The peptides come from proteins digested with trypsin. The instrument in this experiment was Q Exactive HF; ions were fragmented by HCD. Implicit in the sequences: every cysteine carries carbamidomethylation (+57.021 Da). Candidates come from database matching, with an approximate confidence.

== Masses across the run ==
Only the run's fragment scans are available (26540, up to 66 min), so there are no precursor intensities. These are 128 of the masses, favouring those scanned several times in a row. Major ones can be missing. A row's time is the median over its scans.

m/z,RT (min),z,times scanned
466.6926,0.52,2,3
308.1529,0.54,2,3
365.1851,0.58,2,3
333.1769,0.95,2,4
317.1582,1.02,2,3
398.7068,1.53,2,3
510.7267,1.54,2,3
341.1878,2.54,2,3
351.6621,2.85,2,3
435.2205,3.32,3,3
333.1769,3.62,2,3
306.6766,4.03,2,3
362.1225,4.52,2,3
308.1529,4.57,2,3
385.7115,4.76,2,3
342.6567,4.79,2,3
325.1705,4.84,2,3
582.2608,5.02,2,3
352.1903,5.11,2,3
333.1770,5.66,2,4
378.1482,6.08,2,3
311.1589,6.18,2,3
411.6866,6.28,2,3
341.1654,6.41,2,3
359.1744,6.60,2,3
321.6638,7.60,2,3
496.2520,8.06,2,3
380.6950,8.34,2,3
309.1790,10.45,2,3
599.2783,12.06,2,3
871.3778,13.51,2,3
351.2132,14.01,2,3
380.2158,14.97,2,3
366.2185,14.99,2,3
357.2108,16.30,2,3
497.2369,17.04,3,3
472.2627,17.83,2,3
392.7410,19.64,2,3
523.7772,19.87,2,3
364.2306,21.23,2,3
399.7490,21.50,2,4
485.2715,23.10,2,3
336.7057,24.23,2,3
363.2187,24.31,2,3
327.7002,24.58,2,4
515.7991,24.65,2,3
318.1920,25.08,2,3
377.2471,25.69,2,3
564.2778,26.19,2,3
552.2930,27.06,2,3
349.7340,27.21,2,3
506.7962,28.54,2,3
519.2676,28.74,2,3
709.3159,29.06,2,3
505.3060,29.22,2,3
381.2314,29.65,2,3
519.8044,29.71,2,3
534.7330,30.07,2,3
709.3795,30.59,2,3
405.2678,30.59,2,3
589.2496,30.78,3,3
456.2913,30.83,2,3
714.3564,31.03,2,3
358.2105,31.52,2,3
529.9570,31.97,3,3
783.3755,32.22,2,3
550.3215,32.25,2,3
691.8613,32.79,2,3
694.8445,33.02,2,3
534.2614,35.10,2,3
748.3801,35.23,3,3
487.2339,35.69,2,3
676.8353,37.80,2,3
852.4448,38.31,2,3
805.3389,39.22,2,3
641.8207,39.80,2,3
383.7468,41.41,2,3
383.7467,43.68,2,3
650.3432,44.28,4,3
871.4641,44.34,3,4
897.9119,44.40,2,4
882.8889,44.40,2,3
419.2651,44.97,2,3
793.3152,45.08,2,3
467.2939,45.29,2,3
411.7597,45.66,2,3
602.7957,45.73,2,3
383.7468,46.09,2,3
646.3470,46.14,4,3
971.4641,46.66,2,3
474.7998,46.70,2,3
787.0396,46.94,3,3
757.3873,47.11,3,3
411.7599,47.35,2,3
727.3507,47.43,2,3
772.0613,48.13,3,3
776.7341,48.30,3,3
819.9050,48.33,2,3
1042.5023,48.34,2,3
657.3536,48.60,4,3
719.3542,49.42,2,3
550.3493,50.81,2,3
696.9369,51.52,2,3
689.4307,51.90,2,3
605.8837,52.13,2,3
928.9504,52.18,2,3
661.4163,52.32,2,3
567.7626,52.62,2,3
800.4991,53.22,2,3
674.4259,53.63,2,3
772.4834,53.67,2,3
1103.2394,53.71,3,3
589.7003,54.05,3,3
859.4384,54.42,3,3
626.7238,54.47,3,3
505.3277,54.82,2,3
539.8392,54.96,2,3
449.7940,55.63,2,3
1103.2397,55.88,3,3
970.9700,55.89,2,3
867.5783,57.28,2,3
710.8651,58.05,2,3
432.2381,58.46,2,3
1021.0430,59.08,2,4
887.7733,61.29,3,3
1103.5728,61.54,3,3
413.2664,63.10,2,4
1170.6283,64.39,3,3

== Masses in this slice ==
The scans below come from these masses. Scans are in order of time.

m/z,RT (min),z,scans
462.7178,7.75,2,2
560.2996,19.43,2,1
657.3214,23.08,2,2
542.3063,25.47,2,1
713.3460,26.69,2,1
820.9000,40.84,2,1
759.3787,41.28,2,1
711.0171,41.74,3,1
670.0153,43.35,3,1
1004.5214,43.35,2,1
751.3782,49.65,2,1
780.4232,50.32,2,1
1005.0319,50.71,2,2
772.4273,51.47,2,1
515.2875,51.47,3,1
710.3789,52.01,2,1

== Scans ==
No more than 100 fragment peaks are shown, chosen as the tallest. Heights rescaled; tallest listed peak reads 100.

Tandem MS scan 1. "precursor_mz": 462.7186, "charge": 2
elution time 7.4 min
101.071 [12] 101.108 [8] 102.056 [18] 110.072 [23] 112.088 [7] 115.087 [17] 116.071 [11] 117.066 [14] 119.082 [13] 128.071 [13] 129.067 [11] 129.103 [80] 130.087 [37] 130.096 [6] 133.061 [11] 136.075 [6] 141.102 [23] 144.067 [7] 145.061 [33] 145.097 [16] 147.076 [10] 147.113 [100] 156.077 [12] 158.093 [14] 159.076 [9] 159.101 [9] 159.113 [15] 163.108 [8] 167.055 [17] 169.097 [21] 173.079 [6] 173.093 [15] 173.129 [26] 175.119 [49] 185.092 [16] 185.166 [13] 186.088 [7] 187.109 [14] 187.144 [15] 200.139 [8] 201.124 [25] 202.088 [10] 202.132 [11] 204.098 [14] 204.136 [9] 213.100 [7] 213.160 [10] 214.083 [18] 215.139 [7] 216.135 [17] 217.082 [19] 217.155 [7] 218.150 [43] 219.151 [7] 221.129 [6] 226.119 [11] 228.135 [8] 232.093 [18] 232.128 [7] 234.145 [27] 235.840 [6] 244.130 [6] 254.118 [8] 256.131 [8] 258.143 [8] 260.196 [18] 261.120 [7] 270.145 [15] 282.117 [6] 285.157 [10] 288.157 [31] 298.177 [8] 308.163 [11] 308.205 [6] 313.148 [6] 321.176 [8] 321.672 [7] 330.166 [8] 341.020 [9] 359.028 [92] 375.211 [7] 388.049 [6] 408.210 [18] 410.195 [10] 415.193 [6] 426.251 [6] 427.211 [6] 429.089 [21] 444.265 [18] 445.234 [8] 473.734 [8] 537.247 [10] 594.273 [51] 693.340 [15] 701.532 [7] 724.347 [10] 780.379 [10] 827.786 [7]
Peaks accounted for:
| m/z | ion |
|---|---|
| 147.113 | y1 +K |
| 234.145 | y2 +S |
| 321.176 | y3 +S |
| 408.210 | y4 +S |
| 537.247 | y5 +E |
| 594.273 | y6 +G |
| 693.340 | y7 +V |
| 780.379 | y8 +S |
| 145.061 | b2 +SG |
| 232.093 | b3 +S |
| 129.103 | y1-H2O |
| 130.087 | y1-NH3 |
| 216.135 | y2-H2O |
| 410.195 | y9-H2O++ |
| 214.083 | b3-H2O |
| 313.148 | b4-H2O |
| 117.066 | a2 |
| 204.098 | a3 |
| 226.119 | int. GSV-H2O |
| 244.130 | int. GSV |
| 101.108 | immonium K |
| 102.056 | immonium E |
Sequences that fit:
- SGSVGESSSK (confident, 99%)

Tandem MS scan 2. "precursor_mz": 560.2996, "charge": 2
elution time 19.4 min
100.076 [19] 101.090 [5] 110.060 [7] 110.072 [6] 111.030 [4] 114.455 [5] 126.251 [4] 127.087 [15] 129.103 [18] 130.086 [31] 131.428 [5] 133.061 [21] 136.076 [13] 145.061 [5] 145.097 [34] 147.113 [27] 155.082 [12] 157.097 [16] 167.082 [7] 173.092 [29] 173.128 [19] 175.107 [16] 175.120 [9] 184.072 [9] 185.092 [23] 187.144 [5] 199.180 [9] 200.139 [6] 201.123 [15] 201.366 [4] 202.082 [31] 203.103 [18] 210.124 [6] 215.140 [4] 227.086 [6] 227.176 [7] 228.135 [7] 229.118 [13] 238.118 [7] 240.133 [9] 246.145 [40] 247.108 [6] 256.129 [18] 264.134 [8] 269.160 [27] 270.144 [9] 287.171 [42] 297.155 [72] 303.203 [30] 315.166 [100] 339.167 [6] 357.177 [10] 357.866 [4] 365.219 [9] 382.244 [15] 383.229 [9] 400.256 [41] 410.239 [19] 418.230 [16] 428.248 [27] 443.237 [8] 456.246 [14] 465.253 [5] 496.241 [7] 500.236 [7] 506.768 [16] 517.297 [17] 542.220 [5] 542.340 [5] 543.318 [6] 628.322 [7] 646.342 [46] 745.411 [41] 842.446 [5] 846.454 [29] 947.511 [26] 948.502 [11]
Peaks accounted for:
| m/z | ion |
|---|---|
| 147.113 | y1 +K |
| 303.203 | y3 +GV |
| 418.230 | y4 +D |
| 517.297 | y5 +V |
| 646.342 | y6 +E |
| 745.411 | y7 +V |
| 846.454 | y8 +T |
| 947.511 | y9 +T |
| 173.092 | b2 +AT |
| 129.103 | y1-H2O |
| 130.086 | y1-NH3 |
| 465.253 | y9-H2O++ |
| 155.082 | b2-H2O |
| 256.129 | b3-H2O |
| 357.177 | b4-H2O |
| 456.246 | b5-H2O |
| 145.097 | a2 |
| 246.145 | a3 |
| 157.097 | int. GV |
| 173.128 | int. TV-CO |
| 175.107 | int. TT-CO |
| 185.092 | int. TT-H2O |
| 201.123 | int. TV |
| 203.103 | int. TT |
| 229.118 | int. VE |
Sequences that fit:
- ATTTVEVDGVK (confident, 99%)

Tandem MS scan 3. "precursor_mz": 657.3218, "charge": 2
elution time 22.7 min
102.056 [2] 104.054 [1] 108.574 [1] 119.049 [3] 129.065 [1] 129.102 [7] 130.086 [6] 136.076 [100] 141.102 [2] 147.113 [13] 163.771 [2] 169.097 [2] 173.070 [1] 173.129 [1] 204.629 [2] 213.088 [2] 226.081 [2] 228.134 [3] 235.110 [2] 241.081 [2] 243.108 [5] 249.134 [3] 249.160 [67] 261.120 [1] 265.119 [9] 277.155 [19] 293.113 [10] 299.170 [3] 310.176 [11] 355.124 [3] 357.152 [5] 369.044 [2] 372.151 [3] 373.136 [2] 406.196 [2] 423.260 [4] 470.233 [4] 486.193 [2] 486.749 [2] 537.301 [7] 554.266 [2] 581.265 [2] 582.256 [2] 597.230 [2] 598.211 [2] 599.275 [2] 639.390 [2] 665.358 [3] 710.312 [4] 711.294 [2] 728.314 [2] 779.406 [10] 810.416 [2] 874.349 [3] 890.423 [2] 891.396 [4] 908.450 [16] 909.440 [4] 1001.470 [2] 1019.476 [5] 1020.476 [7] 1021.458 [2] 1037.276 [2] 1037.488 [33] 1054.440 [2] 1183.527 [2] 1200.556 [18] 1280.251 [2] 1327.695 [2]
Peaks accounted for:
| m/z | ion |
|---|---|
| 147.113 | y1 +K |
| 310.176 | y2 +Y |
| 423.260 | y3 +L |
| 537.301 | y4 +N |
| 665.358 | y5 +Q |
| 779.406 | y6 +N |
| 908.450 | y7 +E |
| 1037.488 | y8 +E |
| 1200.556 | y9 +Y |
| 277.155 | b2 +IY |
| 406.196 | b3 +E |
| 891.396 | b7 |
| 129.102 | y1-H2O |
| 130.086 | y1-NH3 |
| 890.423 | y7-H2O |
| 1019.476 | y8-H2O |
| 1020.476 | y8-NH3 |
| 1183.527 | y9-NH3 |
| 874.349 | b7-NH3 |
| 249.160 | a2 |
| 228.134 | int. NL |
| 243.108 | int. NQ |
| 265.119 | int. YE-CO |
| 293.113 | int. YE |
| 355.124 | int. EEN-H2O |
| 357.152 | int. NQN |
| 372.151 | int. ENQ |
| 373.136 | int. EEN |
| 470.233 | int. NQNL |
| 486.193 | int. ENQN |
| 102.056 | immonium E |
| 136.076 | immonium Y |
Sequences that fit:
- IYEENQNLYK (confident, 99%)

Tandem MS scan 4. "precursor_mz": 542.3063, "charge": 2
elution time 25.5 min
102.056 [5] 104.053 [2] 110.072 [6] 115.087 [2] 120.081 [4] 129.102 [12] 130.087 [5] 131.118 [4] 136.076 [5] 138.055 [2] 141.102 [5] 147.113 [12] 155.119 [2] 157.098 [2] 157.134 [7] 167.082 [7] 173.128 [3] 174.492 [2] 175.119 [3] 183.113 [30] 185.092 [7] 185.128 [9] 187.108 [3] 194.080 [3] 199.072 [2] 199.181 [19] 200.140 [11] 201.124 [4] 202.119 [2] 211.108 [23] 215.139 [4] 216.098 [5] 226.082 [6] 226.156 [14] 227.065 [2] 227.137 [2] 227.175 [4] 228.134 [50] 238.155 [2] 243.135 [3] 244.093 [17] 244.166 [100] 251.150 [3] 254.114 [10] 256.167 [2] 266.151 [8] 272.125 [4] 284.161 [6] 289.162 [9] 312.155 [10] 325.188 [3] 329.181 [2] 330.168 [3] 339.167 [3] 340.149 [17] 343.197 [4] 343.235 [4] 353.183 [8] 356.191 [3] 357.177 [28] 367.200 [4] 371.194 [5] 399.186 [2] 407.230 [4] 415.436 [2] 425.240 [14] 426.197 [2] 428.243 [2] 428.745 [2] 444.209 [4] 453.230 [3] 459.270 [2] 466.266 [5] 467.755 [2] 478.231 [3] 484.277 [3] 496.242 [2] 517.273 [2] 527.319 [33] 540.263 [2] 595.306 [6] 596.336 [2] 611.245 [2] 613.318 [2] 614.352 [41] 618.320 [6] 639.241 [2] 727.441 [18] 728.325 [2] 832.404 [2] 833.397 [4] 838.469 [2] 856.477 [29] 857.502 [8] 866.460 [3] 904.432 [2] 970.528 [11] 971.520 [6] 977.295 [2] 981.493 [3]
Peaks accounted for:
| m/z | ion |
|---|---|
| 147.113 | y1 +K |
| 244.166 | y2 +P |
| 343.235 | y3 +V |
| 527.319 | y5 +PS |
| 614.352 | y6 +S |
| 727.441 | y7 +L |
| 856.477 | y8 +E |
| 428.745 | y8++ |
| 970.528 | y9 +N |
| 228.134 | b2 +LN |
| 357.177 | b3 +E |
| 129.102 | y1-H2O |
| 130.087 | y1-NH3 |
| 226.156 | y2-H2O |
| 227.137 | y2-NH3 |
| 596.336 | y6-H2O |
| 838.469 | y8-H2O |
| 211.108 | b2-NH3 |
| 339.167 | b3-H2O |
| 340.149 | b3-NH3 |
| 540.263 | b5-NH3 |
| 200.140 | a2 |
| 329.181 | a3 |
| 157.098 | int. SP-CO |
| 167.082 | int. SP-H2O |
| 173.128 | int. LS-CO |
| 183.113 | int. LS-H2O |
| 185.092 | int. SP |
| 187.108 | int. SV |
| 201.124 | int. LS |
| 215.139 | int. EL-CO |
| 216.098 | int. NE-CO |
| 226.082 | int. NE-H2O |
| 243.135 | int. EL |
| 244.093 | int. NE |
| 254.114 | int. SPS-H2O |
| 266.151 | int. PSV-H2O |
| 272.125 | int. SPS |
| 284.161 | int. PSV |
| 312.155 | int. ELS-H2O |
| 330.168 | int. ELS |
| 371.194 | int. SPSV |
| 444.209 | int. NELS |
| 102.056 | immonium E |
Sequences that fit:
- LNELSPSVPK (confident, 99%)

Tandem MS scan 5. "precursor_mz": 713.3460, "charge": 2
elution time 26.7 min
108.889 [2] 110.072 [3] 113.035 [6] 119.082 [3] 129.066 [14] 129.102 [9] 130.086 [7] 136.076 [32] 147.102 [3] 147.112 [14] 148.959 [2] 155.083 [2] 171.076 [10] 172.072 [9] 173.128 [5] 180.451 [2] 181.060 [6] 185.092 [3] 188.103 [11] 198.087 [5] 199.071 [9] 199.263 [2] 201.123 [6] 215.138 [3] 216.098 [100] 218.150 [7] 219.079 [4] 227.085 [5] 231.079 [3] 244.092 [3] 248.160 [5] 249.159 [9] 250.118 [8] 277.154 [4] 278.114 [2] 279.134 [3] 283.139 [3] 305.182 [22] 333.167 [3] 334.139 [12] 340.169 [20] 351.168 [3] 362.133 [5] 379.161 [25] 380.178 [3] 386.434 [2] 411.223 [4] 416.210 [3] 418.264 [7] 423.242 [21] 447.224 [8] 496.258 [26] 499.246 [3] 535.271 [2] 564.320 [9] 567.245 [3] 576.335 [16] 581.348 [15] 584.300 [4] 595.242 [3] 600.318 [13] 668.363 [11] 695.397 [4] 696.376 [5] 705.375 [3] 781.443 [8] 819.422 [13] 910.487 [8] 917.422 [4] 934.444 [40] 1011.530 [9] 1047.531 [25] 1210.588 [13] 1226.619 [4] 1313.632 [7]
Peaks accounted for:
| m/z | ion |
|---|---|
| 147.112 | y1 +K |
| 218.150 | y2 +A |
| 305.182 | y3 +S |
| 418.264 | y4 +I |
| 576.335 | y6 +GT |
| 705.375 | y7 +E |
| 819.422 | y8 +N |
| 934.444 | y9 +D |
| 1047.531 | y10 +I |
| 1210.588 | y11 +Y |
| 216.098 | b2 +TN |
| 379.161 | b3 +Y |
| 129.102 | y1-H2O |
| 130.086 | y1-NH3 |
| 201.123 | y2-NH3 |
| 917.422 | y9-NH3 |
| 198.087 | b2-H2O |
| 199.071 | b2-NH3 |
| 362.133 | b3-NH3 |
| 188.103 | a2 |
| 351.168 | a3 |
| 215.138 | int. TI |
| 244.092 | int. NE |
| 249.159 | int. YI-CO |
| 250.118 | int. NY-CO |
| 277.154 | int. YI |
| 278.114 | int. NY |
| 136.076 | immonium Y |
Sequences that fit:
- TNYIDNEGTISAK (confident, 99%)

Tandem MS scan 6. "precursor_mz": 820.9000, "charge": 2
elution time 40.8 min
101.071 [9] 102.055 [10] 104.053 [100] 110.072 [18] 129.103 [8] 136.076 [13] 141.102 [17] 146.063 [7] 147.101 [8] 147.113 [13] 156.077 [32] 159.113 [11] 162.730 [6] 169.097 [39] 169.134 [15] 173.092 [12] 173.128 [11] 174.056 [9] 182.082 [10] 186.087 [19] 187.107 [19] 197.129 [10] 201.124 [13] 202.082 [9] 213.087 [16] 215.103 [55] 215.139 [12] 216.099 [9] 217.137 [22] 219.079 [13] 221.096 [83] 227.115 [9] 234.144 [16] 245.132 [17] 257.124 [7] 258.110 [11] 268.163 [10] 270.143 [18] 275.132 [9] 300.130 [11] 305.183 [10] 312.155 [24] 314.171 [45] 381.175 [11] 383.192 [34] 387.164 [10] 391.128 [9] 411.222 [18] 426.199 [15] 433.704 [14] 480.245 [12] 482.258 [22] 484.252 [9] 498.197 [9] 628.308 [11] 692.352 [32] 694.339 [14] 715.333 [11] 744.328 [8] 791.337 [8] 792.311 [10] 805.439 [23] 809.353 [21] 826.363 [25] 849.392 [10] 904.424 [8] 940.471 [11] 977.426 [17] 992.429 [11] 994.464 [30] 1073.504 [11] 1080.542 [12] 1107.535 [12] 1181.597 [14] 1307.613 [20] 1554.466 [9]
Peaks accounted for:
| m/z | ion |
|---|---|
| 221.096 | y2 +MA |
| 215.103 | b2 +VD |
| 314.171 | b3 +V |
| 411.222 | b4 +P |
| 482.258 | b5 +A |
| 694.339 | b7 +PD |
| 1307.613 | b13 |
| 187.107 | a2 |
| 268.163 | int. VPA |
| 300.130 | int. NGQ |
| 312.155 | int. DVP |
| 381.175 | int. PAPD |
| 383.192 | int. DVPA |
| 387.164 | int. NTNG |
| 426.199 | int. PDVN |
| 480.245 | int. PAPDV |
| 101.071 | immonium Q |
| 104.053 | immonium M |
Sequences that fit:
- VDVPAPDVNTNGQIMA (fairly confident, 85%)
- something unlisted (doubtful, 15%)

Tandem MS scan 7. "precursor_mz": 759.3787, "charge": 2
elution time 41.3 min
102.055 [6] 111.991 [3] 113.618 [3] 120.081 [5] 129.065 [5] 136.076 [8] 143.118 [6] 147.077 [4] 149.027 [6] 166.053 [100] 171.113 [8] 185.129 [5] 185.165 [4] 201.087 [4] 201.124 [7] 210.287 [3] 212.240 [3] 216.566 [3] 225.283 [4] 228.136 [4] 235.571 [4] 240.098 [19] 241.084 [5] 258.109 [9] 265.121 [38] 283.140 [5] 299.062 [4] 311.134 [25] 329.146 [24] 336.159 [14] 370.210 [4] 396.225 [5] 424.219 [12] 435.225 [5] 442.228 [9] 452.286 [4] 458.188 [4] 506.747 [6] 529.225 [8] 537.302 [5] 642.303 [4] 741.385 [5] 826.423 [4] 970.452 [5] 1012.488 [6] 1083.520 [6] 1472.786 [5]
Peaks accounted for:
| m/z | ion |
|---|---|
| 166.053 | y1 +M[Oxidation] |
| 265.121 | y2 +V |
| 336.159 | y3 +A |
| 435.225 | y4 +V |
| 258.109 | b2 +EQ |
| 329.146 | b3 +A |
| 442.228 | b4 +I |
| 1012.488 | b10 |
| 1083.520 | b11 +A |
| 201.124 | y2-CH4SO |
| 240.098 | b2-H2O |
| 241.084 | b2-NH3 |
| 311.134 | b3-H2O |
| 424.219 | b4-H2O |
| 537.302 | b5-H2O |
| 102.055 | a1 |
| 129.065 | int. AG |
| 143.118 | int. AV-CO |
| 171.113 | int. AV |
| 185.129 | int. AI |
| 201.087 | int. AE |
| 228.136 | int. GAV |
Sequences that fit:
- EQAIIAEEAGAVAVM[Oxidation] (confident, 99%)

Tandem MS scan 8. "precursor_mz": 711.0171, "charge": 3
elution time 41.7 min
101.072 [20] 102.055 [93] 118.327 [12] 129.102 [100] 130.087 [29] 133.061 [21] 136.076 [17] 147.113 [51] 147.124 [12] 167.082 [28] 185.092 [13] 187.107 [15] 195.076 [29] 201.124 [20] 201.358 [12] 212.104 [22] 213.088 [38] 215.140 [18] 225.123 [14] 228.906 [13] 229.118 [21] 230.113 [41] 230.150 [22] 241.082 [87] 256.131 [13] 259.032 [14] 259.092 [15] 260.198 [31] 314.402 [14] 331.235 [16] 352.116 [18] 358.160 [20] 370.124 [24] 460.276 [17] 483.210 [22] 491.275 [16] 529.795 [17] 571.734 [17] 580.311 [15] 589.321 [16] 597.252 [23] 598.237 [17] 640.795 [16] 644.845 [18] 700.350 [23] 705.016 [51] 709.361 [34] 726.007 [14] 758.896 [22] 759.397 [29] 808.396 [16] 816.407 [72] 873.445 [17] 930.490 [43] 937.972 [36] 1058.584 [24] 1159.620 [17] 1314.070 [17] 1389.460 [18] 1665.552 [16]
Peaks accounted for:
| m/z | ion |
|---|---|
| 147.113 | y1 +K |
| 260.198 | y2 +L |
| 331.235 | y3 +A |
| 460.276 | y4 +E |
| 589.321 | y5 +E |
| 930.490 | y8 +NQV |
| 1058.584 | y9 +K |
| 529.795 | y9++ |
| 1159.620 | y10 +T |
| 580.311 | y10++ |
| 644.845 | y11++ +E |
| 709.361 | y12++ +E |
| 758.896 | y13++ +V |
| 816.407 | y14++ +D |
| 129.102 | y1-H2O |
| 130.087 | y1-NH3 |
| 700.350 | y12-H2O++ |
| 241.082 | b2-NH3 |
| 370.124 | b3-NH3 |
| 483.210 | b4-NH3 |
| 597.252 | b5-H2O |
| 598.237 | b5-NH3 |
| 101.072 | a1 |
| 230.113 | a2 |
| 705.016 | precursor-H2O+++ |
| 201.124 | int. LD-CO |
| 229.118 | int. LD |
| 230.150 | int. TK |
| 259.092 | int. EE |
| 358.160 | int. ELD |
| 102.055 | immonium E |
| 759.397 | y13++ 13C |
Sequences that fit:
- QEELDVEETKNQVEEALK (confident, 99%)

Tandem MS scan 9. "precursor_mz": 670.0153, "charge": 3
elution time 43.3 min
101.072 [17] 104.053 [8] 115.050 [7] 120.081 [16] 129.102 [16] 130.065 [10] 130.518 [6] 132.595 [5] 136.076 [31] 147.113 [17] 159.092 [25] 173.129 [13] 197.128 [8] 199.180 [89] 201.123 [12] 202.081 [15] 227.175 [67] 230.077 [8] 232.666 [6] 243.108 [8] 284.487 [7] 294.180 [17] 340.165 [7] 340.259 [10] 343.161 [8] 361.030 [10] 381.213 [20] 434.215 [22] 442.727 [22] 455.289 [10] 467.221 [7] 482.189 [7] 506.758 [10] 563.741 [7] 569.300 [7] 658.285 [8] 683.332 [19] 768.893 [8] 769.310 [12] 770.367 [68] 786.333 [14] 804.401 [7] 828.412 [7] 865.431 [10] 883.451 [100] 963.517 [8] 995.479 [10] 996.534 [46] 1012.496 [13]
Peaks accounted for:
| m/z | ion |
|---|---|
| 147.113 | y1 +K |
| 294.180 | y2 +F |
| 381.213 | y3 +S |
| 683.332 | y6 +NTS |
| 770.367 | y7 +S |
| 883.451 | y8 +L |
| 996.534 | y9 +I |
| 227.175 | b2 +IL |
| 340.259 | b3 +L |
| 455.289 | b4 +D |
| 1012.496 | b9 |
| 129.102 | y1-H2O |
| 865.431 | y8-H2O |
| 995.479 | b9-NH3 |
| 199.180 | a2 |
| 173.129 | int. LS-CO |
| 201.123 | int. LS |
| 202.081 | int. NS |
| 230.077 | int. DN |
| 243.108 | int. NQ |
| 343.161 | int. LDN |
| 101.072 | immonium Q |
| 120.081 | immonium F |
Sequences that fit:
- ILLDNSNNQILSNTSSFK (confident, 99%)

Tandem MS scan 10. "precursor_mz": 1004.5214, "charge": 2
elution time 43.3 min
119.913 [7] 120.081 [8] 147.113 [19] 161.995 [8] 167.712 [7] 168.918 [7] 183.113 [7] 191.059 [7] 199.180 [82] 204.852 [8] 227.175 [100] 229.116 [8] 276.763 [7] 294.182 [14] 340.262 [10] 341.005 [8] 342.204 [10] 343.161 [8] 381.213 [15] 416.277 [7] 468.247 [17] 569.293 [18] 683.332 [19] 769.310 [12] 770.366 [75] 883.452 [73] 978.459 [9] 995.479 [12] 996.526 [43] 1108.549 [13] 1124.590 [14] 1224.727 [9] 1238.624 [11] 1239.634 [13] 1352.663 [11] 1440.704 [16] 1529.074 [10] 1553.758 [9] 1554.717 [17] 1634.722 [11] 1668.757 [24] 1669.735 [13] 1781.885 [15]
The same neutral mass as scan 9, in a different charge state and at about the same time. Shared peaks include scan 9's b3, y1, y2, y3, y6, y7, y8 and y9.
Peaks accounted for:
| m/z | ion |
|---|---|
| 147.113 | y1 +K |
| 294.182 | y2 +F |
| 381.213 | y3 +S |
| 468.247 | y4 +S |
| 569.293 | y5 +T |
| 683.332 | y6 +N |
| 770.366 | y7 +S |
| 883.452 | y8 +L |
| 996.526 | y9 +I |
| 1124.590 | y10 +Q |
| 1238.624 | y11 +N |
| 1352.663 | y12 +N |
| 1553.758 | y14 +NS |
| 1668.757 | y15 +D |
| 1781.885 | y16 +L |
| 227.175 | b2 +IL |
| 340.262 | b3 +L |
| 995.479 | b9-NH3 |
| 1108.549 | b10-NH3 |
| 199.180 | a2 |
| 229.116 | int. LD |
| 342.204 | int. LLD |
| 343.161 | int. LDN |
| 120.081 | immonium F |
| 1239.634 | y11 13C |
Sequences that fit:
- ILLDNSNNQILSNTSSFK (confident, 99%)

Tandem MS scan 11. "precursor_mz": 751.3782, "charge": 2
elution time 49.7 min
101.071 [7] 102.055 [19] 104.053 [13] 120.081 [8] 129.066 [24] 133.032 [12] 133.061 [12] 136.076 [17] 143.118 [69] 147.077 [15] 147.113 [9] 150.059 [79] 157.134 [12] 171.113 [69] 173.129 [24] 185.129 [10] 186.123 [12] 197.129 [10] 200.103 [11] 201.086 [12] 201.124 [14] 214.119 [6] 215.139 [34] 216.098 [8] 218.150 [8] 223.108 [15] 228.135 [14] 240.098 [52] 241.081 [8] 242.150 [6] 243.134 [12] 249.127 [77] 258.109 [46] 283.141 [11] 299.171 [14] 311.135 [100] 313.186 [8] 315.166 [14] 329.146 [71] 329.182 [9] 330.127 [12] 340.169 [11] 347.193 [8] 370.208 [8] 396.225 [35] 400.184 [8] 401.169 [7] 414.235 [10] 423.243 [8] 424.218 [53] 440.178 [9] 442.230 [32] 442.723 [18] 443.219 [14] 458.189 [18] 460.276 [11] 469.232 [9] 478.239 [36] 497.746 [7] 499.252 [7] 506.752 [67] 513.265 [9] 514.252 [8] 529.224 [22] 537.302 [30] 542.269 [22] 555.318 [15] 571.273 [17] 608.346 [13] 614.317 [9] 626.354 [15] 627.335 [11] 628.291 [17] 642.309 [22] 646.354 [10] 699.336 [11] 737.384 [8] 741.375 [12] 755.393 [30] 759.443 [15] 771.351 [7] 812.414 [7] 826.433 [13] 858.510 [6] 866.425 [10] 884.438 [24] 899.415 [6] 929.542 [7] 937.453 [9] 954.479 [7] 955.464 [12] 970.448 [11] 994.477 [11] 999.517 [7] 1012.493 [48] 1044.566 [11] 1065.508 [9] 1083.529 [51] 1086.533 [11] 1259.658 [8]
Compared with scan 7, the neutral mass is about 16.00 Da lighter. Recurring here: that scan's b2, b3, b4, b10 and b11. Moved by the same mass: scan 7's y2 to 249.127.
Peaks accounted for:
| m/z | ion |
|---|---|
| 150.059 | y1 +M |
| 249.127 | y2 +V |
| 258.109 | b2 +EQ |
| 329.146 | b3 +A |
| 442.230 | b4 +I |
| 555.318 | b5 +I |
| 626.354 | b6 +A |
| 755.393 | b7 +E |
| 884.438 | b8 +E |
| 955.464 | b9 +A |
| 1012.493 | b10 +G |
| 1083.529 | b11 +A |
| 240.098 | b2-H2O |
| 241.081 | b2-NH3 |
| 311.135 | b3-H2O |
| 424.218 | b4-H2O |
| 537.302 | b5-H2O |
| 608.346 | b6-H2O |
| 737.384 | b7-H2O |
| 866.425 | b8-H2O |
| 937.453 | b9-H2O |
| 994.477 | b10-H2O |
| 102.055 | a1 |
| 414.235 | a4 |
| 129.066 | int. AG |
| 143.118 | int. AV-CO |
| 157.134 | int. AI-CO |
| 171.113 | int. AV |
| 185.129 | int. AI |
| 200.103 | int. QA |
| 201.086 | int. AE |
| 228.135 | int. GAV |
| 242.150 | int. AVA |
| 299.171 | int. AGAV |
| 313.186 | int. QAI |
| 330.127 | int. AEE |
| 401.169 | int. AEEA |
| 101.071 | immonium Q |
| 104.053 | immonium M |
Sequences that fit:
- EQAIIAEEAGAVAVM (confident, 99%)

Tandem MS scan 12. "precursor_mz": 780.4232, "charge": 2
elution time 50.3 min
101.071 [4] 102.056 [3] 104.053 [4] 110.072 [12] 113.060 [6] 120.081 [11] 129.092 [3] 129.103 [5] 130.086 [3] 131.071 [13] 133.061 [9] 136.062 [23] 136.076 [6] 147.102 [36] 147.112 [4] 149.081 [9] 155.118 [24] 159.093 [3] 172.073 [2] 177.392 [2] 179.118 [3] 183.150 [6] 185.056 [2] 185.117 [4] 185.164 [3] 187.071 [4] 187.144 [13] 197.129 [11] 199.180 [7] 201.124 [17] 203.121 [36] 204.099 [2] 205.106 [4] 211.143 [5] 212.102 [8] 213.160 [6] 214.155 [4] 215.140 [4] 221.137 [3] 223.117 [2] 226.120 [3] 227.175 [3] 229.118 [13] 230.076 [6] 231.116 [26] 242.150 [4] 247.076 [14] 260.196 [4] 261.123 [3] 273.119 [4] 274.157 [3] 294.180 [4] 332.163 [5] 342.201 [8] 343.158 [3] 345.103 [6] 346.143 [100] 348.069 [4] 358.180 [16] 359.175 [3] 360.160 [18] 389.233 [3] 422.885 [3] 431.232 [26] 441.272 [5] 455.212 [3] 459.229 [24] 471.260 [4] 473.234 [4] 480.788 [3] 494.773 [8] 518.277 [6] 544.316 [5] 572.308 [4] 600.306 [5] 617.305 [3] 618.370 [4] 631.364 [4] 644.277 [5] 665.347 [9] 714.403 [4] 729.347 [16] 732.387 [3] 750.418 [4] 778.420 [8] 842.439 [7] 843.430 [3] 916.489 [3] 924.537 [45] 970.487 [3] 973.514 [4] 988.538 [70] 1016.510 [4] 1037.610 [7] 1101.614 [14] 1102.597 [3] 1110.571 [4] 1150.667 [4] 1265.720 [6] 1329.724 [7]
Peaks accounted for:
| m/z | ion |
|---|---|
| 147.112 | y1 +K |
| 260.196 | y2 +I |
| 389.233 | y3 +E |
| 518.277 | y4 +E |
| 631.364 | y5 +I |
| 988.538 | y8 +PIM[Oxidation] |
| 494.773 | y8++ |
| 1101.614 | y9 +I |
| 1329.724 | y11 +DI |
| 231.116 | b2 +VM |
| 346.143 | b3 +D |
| 459.229 | b4 +I |
| 572.308 | b5 +I |
| 129.103 | y1-H2O |
| 130.086 | y1-NH3 |
| 714.403 | y6-CH4SO |
| 924.537 | y8-CH4SO |
| 203.121 | a2 |
| 431.232 | a4 |
| 544.316 | a5 |
| 342.201 | int. DII |
| 358.180 | int. PIM[Oxidation] |
| 360.160 | int. MDI |
| 471.260 | int. IPIM[Oxidation] |
| 600.306 | int. PIM[Oxidation]IE |
| 729.347 | int. PIM[Oxidation]IEE |
| 102.056 | immonium E |
| 104.053 | immonium M |
Sequences that fit:
- VMDIIPIM[Oxidation]IEEIK (confident, 99%)

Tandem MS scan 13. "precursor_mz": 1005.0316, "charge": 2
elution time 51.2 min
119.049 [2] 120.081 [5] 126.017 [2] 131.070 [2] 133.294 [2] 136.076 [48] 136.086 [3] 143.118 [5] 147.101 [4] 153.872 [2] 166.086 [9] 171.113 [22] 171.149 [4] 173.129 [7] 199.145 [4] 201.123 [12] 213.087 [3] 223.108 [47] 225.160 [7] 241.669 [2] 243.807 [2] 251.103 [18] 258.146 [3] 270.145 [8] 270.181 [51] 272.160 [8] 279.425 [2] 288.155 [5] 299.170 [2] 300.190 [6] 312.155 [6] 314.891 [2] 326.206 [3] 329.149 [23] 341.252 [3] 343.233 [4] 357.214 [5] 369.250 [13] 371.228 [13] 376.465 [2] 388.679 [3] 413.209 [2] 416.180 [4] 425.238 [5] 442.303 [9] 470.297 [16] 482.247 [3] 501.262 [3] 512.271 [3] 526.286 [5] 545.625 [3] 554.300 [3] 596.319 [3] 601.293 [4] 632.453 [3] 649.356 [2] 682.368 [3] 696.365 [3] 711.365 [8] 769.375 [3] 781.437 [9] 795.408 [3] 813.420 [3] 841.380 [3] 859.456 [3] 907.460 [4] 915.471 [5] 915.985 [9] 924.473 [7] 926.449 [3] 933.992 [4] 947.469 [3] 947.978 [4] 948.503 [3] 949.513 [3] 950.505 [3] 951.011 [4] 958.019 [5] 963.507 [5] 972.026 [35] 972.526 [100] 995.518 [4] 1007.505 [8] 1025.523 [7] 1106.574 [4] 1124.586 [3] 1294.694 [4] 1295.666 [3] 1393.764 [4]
Peaks accounted for:
| m/z | ion |
|---|---|
| 166.086 | y1 +F |
| 329.149 | y2 +Y |
| 416.180 | y3 +S |
| 171.113 | b2 +GI |
| 270.181 | b3 +V |
| 369.250 | b4 +V |
| 470.297 | b5 +T |
| 682.368 | b7 +PD |
| 781.437 | b8 +V |
| 1294.694 | b14 |
| 1393.764 | b15 +V |
| 143.118 | a2 |
| 341.252 | a4 |
| 442.303 | a5 |
| 258.146 | int. GVT |
| 270.145 | int. TVS-H2O |
| 288.155 | int. TVS |
| 300.190 | int. VVT |
| 312.155 | int. PDV |
| 357.214 | int. GVTV |
| 425.238 | int. PDVL |
| 526.286 | int. PDVLT |
| 120.081 | immonium F |
| 136.076 | immonium Y |
Sequences that fit:
- GIVVTPDVLTNAGGVTVSYF (confident, 99%)

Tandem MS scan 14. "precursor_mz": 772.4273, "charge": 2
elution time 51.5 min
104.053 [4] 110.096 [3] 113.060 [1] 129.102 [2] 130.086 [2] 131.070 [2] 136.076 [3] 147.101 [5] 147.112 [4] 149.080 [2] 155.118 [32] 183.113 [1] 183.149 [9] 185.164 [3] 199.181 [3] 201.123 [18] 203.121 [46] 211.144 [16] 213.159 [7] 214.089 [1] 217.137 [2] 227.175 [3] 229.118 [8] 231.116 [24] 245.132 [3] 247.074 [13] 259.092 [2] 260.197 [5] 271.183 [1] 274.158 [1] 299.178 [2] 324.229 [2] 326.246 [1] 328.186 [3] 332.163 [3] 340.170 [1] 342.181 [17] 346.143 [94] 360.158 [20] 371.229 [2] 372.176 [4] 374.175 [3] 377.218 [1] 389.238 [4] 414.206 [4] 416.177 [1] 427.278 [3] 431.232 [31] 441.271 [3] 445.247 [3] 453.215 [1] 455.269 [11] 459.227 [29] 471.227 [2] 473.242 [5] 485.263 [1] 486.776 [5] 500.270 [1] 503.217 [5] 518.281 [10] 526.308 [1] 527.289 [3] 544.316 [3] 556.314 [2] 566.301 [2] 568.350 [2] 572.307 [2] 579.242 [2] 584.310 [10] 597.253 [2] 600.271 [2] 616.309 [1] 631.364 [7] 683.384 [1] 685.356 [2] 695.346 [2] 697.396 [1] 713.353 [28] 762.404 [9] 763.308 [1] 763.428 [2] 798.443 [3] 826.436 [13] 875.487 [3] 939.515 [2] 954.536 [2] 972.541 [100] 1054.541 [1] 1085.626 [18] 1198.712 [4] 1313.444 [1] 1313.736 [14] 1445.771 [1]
Against scan 12, the neutral mass is about 15.99 Da lighter. Shared peaks include that scan's b3, b4, b5, y1, y2, y3, y4 and y5. Moved by the same mass, divided by the ion's charge: scan 12's y8 to 972.541, y8++ to 486.776, y9 to 1085.626, y11 to 1313.736.
Peaks accounted for:
| m/z | ion |
|---|---|
| 147.112 | y1 +K |
| 260.197 | y2 +I |
| 389.238 | y3 +E |
| 518.281 | y4 +E |
| 631.364 | y5 +I |
| 762.404 | y6 +M |
| 875.487 | y7 +I |
| 972.541 | y8 +P |
| 486.776 | y8++ |
| 1085.626 | y9 +I |
| 1198.712 | y10 +I |
| 1313.736 | y11 +D |
| 231.116 | b2 +VM |
| 346.143 | b3 +D |
| 459.227 | b4 +I |
| 572.307 | b5 +I |
| 129.102 | y1-H2O |
| 130.086 | y1-NH3 |
| 371.229 | y3-H2O |
| 500.270 | y4-H2O |
| 954.536 | y8-H2O |
| 203.121 | a2 |
| 431.232 | a4 |
| 544.316 | a5 |
| 763.428 | precursor-H2O++ |
| 183.149 | int. IP-CO |
| 199.181 | int. II-CO |
| 201.123 | int. DI-CO |
| 211.144 | int. IP |
| 217.137 | int. IM-CO |
| 227.175 | int. II |
| 229.118 | int. DI |
| 245.132 | int. IM |
| 247.074 | int. MD |
| 259.092 | int. EE |
| 324.229 | int. IIP |
| 360.158 | int. MDI |
| 372.176 | int. IEE |
| 374.175 | int. MIE |
| 455.269 | int. IPIM |
| 473.242 | int. MDII |
| 485.263 | int. IEEI |
| 503.217 | int. MIEE |
| 584.310 | int. PIMIE |
| 713.353 | int. PIMIEE |
| 104.053 | immonium M |
Sequences that fit:
- VMDIIPIMIEEIK (confident, 99%)

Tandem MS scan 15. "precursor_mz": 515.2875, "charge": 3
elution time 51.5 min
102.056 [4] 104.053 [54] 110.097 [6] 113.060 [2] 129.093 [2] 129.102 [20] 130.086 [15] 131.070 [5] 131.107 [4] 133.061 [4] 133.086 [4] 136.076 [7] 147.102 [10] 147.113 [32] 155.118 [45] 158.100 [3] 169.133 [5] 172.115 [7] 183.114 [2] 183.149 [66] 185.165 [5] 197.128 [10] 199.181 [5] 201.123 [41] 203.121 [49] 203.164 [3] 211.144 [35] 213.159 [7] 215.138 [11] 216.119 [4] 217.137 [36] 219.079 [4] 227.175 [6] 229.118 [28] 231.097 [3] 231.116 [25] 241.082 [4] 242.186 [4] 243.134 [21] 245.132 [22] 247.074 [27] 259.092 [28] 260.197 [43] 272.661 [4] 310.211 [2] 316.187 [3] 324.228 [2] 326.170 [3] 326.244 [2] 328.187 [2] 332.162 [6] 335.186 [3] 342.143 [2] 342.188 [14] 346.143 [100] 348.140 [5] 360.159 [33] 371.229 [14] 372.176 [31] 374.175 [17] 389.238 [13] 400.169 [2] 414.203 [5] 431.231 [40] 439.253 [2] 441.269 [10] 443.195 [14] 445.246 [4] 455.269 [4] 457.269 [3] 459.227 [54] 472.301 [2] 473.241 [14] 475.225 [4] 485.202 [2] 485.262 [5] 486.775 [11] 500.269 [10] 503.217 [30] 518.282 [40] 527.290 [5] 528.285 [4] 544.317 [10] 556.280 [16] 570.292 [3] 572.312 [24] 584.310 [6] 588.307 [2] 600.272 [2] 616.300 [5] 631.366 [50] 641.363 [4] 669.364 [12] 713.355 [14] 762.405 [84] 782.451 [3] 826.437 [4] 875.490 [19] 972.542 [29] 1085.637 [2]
The same neutral mass as scan 14, at another charge and at about the same time. Recurring here: scan 14's y3, y4, y5, y6, y7, y8, y8++ and y9.
Peaks accounted for:
| m/z | ion |
|---|---|
| 147.113 | y1 +K |
| 260.197 | y2 +I |
| 389.238 | y3 +E |
| 518.282 | y4 +E |
| 631.366 | y5 +I |
| 316.187 | y5++ |
| 762.405 | y6 +M |
| 875.490 | y7 +I |
| 972.542 | y8 +P |
| 486.775 | y8++ |
| 1085.637 | y9 +I |
| 231.116 | b2 +VM |
| 346.143 | b3 +D |
| 459.227 | b4 +I |
| 572.312 | b5 +I |
| 669.364 | b6 +P |
| 782.451 | b7 +I |
| 129.102 | y1-H2O |
| 130.086 | y1-NH3 |
| 242.186 | y2-H2O |
| 371.229 | y3-H2O |
| 500.269 | y4-H2O |
| 203.121 | a2 |
| 431.231 | a4 |
| 544.317 | a5 |
| 183.149 | int. IP-CO |
| 199.181 | int. II-CO |
| 201.123 | int. DI-CO |
| 211.144 | int. IP |
| 215.138 | int. IE-CO |
| 217.137 | int. IM-CO |
| 219.079 | int. MD-CO |
| 227.175 | int. II |
| 229.118 | int. DI |
| 231.097 | int. EE-CO |
| 241.082 | int. EE-H2O |
| 243.134 | int. IE |
| 245.132 | int. IM |
| 247.074 | int. MD |
| 259.092 | int. EE |
| 324.228 | int. IIP |
| 360.159 | int. MDI |
| 372.176 | int. IEE |
| 374.175 | int. MIE |
| 439.253 | int. DIIP |
| 455.269 | int. IPIM |
| 473.241 | int. MDII |
| 485.262 | int. IEEI |
| 503.217 | int. MIEE |
| 584.310 | int. PIMIE |
| 713.355 | int. PIMIEE |
| 102.056 | immonium E |
| 104.053 | immonium M |
Sequences that fit:
- VMDIIPIMIEEIK (confident, 99%)

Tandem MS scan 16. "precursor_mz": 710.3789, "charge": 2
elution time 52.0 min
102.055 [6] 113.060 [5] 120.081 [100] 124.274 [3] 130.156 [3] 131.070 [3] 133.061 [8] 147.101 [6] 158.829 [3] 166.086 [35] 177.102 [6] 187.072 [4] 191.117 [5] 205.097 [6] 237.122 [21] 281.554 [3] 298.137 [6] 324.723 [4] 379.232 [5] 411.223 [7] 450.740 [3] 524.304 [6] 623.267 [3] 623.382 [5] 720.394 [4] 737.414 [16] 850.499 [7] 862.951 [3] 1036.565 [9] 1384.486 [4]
Peaks accounted for:
| m/z | ion |
|---|---|
| 166.086 | y1 +F |
| 237.122 | y2 +A |
| 411.223 | b4 |
| 524.304 | b5 +L |
| 623.382 | b6 +V |
| 737.414 | b7 +N |
| 850.499 | b8 +I |
| 1036.565 | b10 +EG |
| 720.394 | b7-NH3 |
| 177.102 | int. GF-CO |
| 187.072 | int. EG |
| 205.097 | int. GF |
| 298.137 | int. PEA |
| 102.055 | immonium E |
| 120.081 | immonium F |
Sequences that fit:
- LPEALVNIEGFAF (confident, 99%)

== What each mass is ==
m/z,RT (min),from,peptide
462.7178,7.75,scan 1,SGSVGESSSK
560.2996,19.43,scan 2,ATTTVEVDGVK
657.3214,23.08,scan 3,IYEENQNLYK
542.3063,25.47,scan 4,LNELSPSVPK
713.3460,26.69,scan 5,TNYIDNEGTISAK
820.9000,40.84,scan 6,VDVPAPDVNTNGQIMA
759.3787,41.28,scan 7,EQAIIAEEAGAVAVM[Oxidation]
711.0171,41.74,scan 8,QEELDVEETKNQVEEALK
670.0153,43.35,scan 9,ILLDNSNNQILSNTSSFK
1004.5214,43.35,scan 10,ILLDNSNNQILSNTSSFK
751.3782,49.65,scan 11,EQAIIAEEAGAVAVM
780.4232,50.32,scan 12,VMDIIPIM[Oxidation]IEEIK
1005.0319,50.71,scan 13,GIVVTPDVLTNAGGVTVSYF
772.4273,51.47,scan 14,VMDIIPIMIEEIK
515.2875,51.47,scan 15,VMDIIPIMIEEIK
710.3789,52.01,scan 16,LPEALVNIEGFAF